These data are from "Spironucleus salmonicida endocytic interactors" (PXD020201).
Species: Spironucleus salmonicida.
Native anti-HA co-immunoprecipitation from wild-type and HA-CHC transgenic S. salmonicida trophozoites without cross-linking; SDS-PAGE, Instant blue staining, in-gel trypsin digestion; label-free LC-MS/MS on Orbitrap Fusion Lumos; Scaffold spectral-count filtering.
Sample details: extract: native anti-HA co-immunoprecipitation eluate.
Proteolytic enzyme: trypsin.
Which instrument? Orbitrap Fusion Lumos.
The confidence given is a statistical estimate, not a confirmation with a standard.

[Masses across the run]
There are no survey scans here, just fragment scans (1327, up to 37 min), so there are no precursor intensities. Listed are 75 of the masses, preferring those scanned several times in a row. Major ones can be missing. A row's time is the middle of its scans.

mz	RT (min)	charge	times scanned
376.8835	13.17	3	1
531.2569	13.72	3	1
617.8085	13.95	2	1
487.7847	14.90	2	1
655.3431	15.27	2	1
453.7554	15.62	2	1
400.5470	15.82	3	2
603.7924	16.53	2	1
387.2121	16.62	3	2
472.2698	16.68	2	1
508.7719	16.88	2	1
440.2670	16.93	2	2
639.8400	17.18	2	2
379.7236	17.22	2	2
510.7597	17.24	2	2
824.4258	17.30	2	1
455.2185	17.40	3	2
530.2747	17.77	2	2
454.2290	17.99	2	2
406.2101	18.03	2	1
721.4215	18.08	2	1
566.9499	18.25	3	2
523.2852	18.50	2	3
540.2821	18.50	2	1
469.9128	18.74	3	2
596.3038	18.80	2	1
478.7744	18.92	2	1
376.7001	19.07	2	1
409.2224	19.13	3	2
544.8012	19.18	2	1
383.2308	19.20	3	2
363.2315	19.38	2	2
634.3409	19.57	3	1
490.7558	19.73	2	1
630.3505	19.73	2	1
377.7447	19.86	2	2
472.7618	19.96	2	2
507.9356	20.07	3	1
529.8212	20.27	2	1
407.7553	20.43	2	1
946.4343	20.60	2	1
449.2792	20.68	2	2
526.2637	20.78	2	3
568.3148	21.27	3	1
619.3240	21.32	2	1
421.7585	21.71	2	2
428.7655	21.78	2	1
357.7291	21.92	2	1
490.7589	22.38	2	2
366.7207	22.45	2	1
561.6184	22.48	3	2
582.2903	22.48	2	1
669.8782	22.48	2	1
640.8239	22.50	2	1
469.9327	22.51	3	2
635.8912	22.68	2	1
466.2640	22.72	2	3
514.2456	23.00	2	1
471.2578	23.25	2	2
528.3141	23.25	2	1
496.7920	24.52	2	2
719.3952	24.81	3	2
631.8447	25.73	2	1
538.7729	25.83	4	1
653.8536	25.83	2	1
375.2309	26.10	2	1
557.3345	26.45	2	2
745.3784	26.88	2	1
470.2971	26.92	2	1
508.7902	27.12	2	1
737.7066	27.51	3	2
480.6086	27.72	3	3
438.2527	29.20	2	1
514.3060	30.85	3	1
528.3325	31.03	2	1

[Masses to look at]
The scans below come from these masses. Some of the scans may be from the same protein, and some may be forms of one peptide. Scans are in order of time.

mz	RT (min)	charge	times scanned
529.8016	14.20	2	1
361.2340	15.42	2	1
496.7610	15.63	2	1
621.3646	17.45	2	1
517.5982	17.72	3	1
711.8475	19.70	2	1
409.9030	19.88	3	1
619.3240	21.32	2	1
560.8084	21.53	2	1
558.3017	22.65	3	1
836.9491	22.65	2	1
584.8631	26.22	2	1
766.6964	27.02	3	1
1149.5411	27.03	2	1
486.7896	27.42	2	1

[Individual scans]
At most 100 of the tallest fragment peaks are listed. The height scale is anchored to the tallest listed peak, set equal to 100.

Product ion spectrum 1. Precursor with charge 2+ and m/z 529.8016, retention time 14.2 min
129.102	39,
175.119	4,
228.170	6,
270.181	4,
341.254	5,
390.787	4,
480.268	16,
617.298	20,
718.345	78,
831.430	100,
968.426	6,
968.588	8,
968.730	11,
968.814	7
Putative peptide: VKITAQQDR - 0.99
Source protein: Actin (SS50377_15845, V6LIA4)
Peaks accounted for:
y1	175.12
y5	617.30
y6	718.35
y7	831.43
y8^2+	480.27
b2	228.17
b3	341.25

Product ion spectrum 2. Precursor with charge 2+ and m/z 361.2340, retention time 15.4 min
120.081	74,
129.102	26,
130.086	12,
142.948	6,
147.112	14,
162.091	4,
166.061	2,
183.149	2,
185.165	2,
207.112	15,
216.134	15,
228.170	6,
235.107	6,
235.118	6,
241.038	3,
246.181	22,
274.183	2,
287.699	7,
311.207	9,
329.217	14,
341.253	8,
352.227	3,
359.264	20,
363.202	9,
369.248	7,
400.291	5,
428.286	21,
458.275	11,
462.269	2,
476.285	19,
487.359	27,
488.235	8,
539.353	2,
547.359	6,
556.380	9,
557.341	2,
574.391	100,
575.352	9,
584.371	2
Putative peptide: no confident match

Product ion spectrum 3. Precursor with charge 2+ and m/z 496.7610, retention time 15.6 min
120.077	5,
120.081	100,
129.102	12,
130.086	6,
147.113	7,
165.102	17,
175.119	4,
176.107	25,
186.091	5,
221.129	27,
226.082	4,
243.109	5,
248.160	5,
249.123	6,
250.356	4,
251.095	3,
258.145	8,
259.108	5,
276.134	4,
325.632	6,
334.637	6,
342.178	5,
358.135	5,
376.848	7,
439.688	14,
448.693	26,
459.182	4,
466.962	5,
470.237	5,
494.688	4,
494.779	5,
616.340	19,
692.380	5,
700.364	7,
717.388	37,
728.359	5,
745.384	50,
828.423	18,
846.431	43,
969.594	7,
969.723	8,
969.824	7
Putative peptide: FQNQNLTK - 0.65
Source protein: Uncharacterized protein (SS50377_11402, V6LW27), if the peptide is right
Peaks accounted for:
y1	147.11
y2	248.16
y6	717.39
b2	276.13
y1-18	129.10
y1-17	130.09
y6-17	700.36
y7-17	828.42
b2-17	259.11
internal NQNL	470.24
immonium F	120.08

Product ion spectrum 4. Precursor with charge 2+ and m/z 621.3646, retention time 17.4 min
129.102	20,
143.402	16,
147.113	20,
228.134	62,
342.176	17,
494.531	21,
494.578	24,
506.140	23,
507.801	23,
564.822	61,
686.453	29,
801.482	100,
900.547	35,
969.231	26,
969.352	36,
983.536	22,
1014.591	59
Putative peptide: INNVDAQKVIK - 0.99
Source protein: Uncharacterized protein (SS50377_11402, V6LW27)
Peaks accounted for:
y1	147.11
y6	686.45
y7	801.48
y8	900.55
y9	1014.59
y9^2+	507.80
y10^2+	564.82
b2	228.13
b3	342.18
y1-18	129.10

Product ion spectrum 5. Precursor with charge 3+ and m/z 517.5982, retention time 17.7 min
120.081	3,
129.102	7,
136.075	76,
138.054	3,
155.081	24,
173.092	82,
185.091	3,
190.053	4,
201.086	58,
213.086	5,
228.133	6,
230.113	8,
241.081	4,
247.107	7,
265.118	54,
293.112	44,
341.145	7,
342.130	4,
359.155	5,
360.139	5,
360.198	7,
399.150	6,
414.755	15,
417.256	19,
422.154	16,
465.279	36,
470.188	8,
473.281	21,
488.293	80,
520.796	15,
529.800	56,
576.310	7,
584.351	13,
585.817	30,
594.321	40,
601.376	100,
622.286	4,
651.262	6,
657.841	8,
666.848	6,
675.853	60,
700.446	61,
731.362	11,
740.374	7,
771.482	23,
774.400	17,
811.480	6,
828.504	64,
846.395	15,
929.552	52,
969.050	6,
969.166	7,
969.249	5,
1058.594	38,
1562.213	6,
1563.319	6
Putative peptide: AEYEETGAVIANRK - 0.99
Source protein: Actin (SS50377_15845, V6LIA4)
Peaks accounted for:
y3	417.26
y4	488.29
y5	601.38
y6	700.45
y7	771.48
y8	828.50
y8^2+	414.76
y9	929.55
y9^2+	465.28
y10	1058.59
y10^2+	529.80
y11^2+	594.32
y12^2+	675.85
y13^2+	740.37
b2	201.09
y1-18	129.10
y5-17	584.35
y8-17	811.48
y10-18^2+	520.80
y12-18^2+	666.85
y13-18^2+	731.36
a2	173.09
internal GAV	228.13
internal TGA	230.11
internal EY-28	265.12
internal EY	293.11
internal EET-18	342.13
internal ETGA	359.16
internal EET	360.14
internal EYE	422.15
immonium Y	136.08

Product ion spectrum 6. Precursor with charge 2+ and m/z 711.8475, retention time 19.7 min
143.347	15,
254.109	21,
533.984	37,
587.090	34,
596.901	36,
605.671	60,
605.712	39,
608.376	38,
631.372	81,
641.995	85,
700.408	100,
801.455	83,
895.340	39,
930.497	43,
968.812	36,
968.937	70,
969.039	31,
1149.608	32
Relative to scan 5, this peptide measures about 128.09 Da lighter. Shifted by that mass: scan 5's y8 to 700.41 (y7 here), y9 to 801.46 (y8 here), y10 to 930.50 (y9 here).
Putative peptide: AEYEETGAVIANR - 0.90
Source protein: Actin (SS50377_15845, V6LIA4)
Peaks accounted for:
y7	700.41
y8	801.46
y9	930.50

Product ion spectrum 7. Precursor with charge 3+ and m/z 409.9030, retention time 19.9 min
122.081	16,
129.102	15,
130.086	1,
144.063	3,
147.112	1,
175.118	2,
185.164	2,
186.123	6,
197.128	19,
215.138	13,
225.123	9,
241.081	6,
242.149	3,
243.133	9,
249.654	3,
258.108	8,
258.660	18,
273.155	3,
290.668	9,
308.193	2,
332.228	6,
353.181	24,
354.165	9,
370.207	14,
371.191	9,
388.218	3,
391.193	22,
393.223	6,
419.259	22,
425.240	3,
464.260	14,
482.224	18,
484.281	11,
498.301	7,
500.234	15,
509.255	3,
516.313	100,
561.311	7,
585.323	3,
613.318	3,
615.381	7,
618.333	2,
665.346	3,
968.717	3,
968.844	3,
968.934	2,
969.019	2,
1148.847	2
Putative peptide: ELQELVPSGKK - 0.99
Source protein: Actin (SS50377_15845, V6LIA4)
Peaks accounted for:
y1	147.11
y3	332.23
y4	419.26
y5	516.31
y5^2+	258.66
y6	615.38
y6^2+	308.19
b2	243.13
b3	371.19
b4	500.23
b5	613.32
y1-18	129.10
y1-17	130.09
y5-18	498.30
y5-18^2+	249.65
y9-18^2+	484.28
b2-18	225.12
b3-18	353.18
b3-17	354.17
b4-18	482.22
a2	215.14
a5	585.32
internal GK	186.12
internal VP	197.13
internal LQ	242.15
internal QE	258.11
internal SGK	273.16
internal PSGK	370.21
Further peaks fit a co-eluting peptide: AHRGSVGPAAFR, charge 3, m/z 409.22; its peaks: y1 175.12, y3 393.22, y4 464.26, b5 509.26, y5 561.31, y6 618.33, b7 665.35

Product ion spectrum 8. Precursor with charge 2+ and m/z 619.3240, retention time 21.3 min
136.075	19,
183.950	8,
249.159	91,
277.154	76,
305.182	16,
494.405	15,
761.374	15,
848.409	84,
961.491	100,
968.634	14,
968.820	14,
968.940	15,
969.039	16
Putative peptide: YLLSQNDVSAK - 0.90
Source protein: Uncharacterized protein (SS50377_11402, V6LW27)
Peaks accounted for:
y3	305.18
y7	761.37
y8	848.41
y9	961.49
b2	277.15
a2	249.16
immonium Y	136.08

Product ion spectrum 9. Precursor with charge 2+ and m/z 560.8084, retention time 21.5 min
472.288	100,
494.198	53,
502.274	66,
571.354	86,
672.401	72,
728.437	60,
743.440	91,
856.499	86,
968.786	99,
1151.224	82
Putative peptide: YTQLINNVR - 0.90
Source protein: Uncharacterized protein (SS50377_10924, V6LX59)
Peaks accounted for:
y4	502.27
y6	728.44
y7	856.50

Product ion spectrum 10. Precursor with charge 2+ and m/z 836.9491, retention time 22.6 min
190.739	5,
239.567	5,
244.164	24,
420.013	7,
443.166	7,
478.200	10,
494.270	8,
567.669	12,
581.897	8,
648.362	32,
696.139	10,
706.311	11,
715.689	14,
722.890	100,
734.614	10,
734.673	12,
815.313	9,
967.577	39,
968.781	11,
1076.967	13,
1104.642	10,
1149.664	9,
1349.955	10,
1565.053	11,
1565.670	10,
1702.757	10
Putative peptide: VEPNEHPVLLTEAPK - 0.90
Source protein: Actin (SS50377_15845, V6LIA4)
Peaks accounted for:
y2	244.16
y9	967.58
y10	1104.64
y13^2+	722.89
b6	706.31
internal PNEH	478.20

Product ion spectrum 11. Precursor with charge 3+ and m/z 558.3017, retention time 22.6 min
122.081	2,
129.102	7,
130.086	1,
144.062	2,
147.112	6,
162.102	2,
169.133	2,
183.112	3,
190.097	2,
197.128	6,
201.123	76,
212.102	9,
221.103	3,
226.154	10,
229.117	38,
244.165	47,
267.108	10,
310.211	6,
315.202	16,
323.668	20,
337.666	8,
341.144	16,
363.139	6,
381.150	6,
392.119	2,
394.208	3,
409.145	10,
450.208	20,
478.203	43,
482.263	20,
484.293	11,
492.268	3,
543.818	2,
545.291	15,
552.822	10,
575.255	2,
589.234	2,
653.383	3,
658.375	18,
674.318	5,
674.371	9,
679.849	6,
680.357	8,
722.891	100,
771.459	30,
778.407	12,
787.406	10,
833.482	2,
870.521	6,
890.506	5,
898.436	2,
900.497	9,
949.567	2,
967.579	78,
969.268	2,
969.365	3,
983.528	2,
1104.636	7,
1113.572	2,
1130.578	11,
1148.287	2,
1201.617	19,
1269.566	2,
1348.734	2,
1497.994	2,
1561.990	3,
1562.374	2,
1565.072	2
The same neutral mass as scan 10, at another charge and at about the same time. The peaks in common include that scan's y2, y9, y10 and y13^2+.
Putative peptide: VEPNEHPVLLTEAPK - 0.99
Source protein: Actin (SS50377_15845, V6LIA4)
Peaks accounted for:
y1	147.11
y2	244.17
y3	315.20
y5	545.29
y6	658.38
y7	771.46
y8	870.52
y9	967.58
y9^2+	484.29
y10	1104.64
y10^2+	552.82
y12^2+	674.37
y13^2+	722.89
y13^3+	482.26
y14^2+	787.41
b2	229.12
b12^2+	679.85
y1-18	129.10
y1-17	130.09
y2-18	226.15
y9-18	949.57
y10-18^2+	543.82
y14-18^2+	778.41
a2	201.12
internal PV-28	169.13
internal PV	197.13
internal PN	212.10
internal EH	267.11
internal PVL	310.21
internal EPN	341.14
internal NEH-18	363.14
internal NEH	381.15
internal PNEH	478.20
internal PNEHP	575.26
internal PVLLTE	653.38
b12^2+ iso1	680.36

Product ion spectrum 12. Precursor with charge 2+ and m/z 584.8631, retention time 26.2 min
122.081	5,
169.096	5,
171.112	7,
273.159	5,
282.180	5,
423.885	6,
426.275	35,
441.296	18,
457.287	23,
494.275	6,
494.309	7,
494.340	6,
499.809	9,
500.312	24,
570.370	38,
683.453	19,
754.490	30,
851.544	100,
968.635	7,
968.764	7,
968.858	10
Putative peptide: AVFPAIIGRPK - 0.99
Source protein: Actin (SS50377_15845, V6LIA4)
Peaks accounted for:
y4	457.29
y5	570.37
y6	683.45
y7	754.49
y8	851.54
y8^2+	426.28
y9^2+	499.81
b2	171.11
internal PA	169.10
internal PAI	282.18

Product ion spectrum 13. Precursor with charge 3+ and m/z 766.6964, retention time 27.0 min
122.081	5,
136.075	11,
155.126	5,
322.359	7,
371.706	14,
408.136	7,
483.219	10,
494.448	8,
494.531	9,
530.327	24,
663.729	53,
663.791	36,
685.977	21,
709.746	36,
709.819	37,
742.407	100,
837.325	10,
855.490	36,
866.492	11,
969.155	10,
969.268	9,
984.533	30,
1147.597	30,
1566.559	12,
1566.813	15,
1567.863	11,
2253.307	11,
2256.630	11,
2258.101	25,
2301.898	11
Putative peptide: AQETDEYVSQYELPDGNVIK - 0.90
Source protein: Actin (SS50377_15845, V6LIA4)
Peaks accounted for:
y5	530.33
y7	742.41
y7^2+	371.71
y8	855.49
y9	984.53
y10	1147.60
b7	837.33
internal DEY	408.14
internal PDGNV	483.22
immonium Y	136.08

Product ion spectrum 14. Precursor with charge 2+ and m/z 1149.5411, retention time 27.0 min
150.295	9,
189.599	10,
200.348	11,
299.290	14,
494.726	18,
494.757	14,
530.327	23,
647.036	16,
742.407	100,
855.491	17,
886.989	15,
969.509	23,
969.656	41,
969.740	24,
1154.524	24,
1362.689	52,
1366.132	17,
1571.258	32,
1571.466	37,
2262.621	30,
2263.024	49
Same neutral mass as scan 13, in a different charge state and at about the same time. Shared peaks include scan 13's y5, y7 and y8.
Putative peptide: AQETDEYVSQYELPDGNVIK - 0.60
Source protein: Actin (SS50377_15845, V6LIA4), if the peptide is right
Peaks accounted for:
y5	530.33
y7	742.41
y8	855.49
y12	1362.69

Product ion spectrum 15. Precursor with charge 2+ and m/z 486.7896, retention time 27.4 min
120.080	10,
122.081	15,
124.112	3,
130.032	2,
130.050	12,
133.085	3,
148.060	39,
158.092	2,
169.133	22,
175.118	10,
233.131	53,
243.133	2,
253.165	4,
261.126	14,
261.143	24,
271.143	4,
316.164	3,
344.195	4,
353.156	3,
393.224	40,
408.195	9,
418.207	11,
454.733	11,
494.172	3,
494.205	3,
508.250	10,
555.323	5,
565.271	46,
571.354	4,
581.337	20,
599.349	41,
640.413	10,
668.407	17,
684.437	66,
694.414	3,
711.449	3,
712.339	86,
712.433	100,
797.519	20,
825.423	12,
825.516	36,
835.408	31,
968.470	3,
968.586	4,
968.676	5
Putative peptide: IRDLTILE - 0.90
Source protein: Uncharacterized protein (SS50377_11402, V6LW27)
Peaks accounted for:
y1	148.06
y2	261.14
b5	599.35
b6	712.43
b7	825.52
y1-18	130.05
y2-18	243.13
b2-17	253.17
b5-18	581.34
a5	571.35
a6	684.44
a7	797.52
Further peaks fit a co-eluting peptide: M(ox)LFGDAFR, charge 2, m/z 486.73; its peaks: y1 175.12, b2 261.13, y3 393.22, b3 408.20, y4 508.25, y5 565.27, y6 712.34, y7 825.42

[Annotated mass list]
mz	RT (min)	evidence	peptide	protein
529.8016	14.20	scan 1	VKITAQQDR	Actin (V6LIA4)
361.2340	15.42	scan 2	unassigned	-
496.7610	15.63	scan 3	FQNQNLTK (uncertain)	Uncharacterized protein (V6LW27), if the peptide is right
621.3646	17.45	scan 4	INNVDAQKVIK	Uncharacterized protein (V6LW27)
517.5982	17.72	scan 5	AEYEETGAVIANRK	Actin (V6LIA4)
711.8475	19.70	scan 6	AEYEETGAVIANR	Actin (V6LIA4)
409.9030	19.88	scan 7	ELQELVPSGKK	Actin (V6LIA4)
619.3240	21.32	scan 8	YLLSQNDVSAK	Uncharacterized protein (V6LW27)
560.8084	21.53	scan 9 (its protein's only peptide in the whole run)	YTQLINNVR	Uncharacterized protein (V6LX59) (rests on one peptide)
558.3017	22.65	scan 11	VEPNEHPVLLTEAPK	Actin (V6LIA4)
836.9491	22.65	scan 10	VEPNEHPVLLTEAPK	Actin (V6LIA4)
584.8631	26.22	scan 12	AVFPAIIGRPK	Actin (V6LIA4)
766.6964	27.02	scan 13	AQETDEYVSQYELPDGNVIK	Actin (V6LIA4)
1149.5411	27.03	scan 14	AQETDEYVSQYELPDGNVIK (uncertain)	Actin (V6LIA4), if the peptide is right
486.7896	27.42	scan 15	IRDLTILE	Uncharacterized protein (V6LW27)

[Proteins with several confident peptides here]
- Scans 1, 5, 6, 7, 10, 11, 12 and 13: 7 peptides of Actin (SS50377_15845, V6LIA4). These scans cover residues 30-40, 97-111, 231-250, 317-336 and 361-374 of its 376 residues. Scan 14 may belong here too.
- Scans 4, 8 and 15: 3 peptides of Uncharacterized protein (SS50377_11402, V6LW27). These scans cover residues 74-84 and 296-314 of its 314 residues. Scan 3 may belong here too.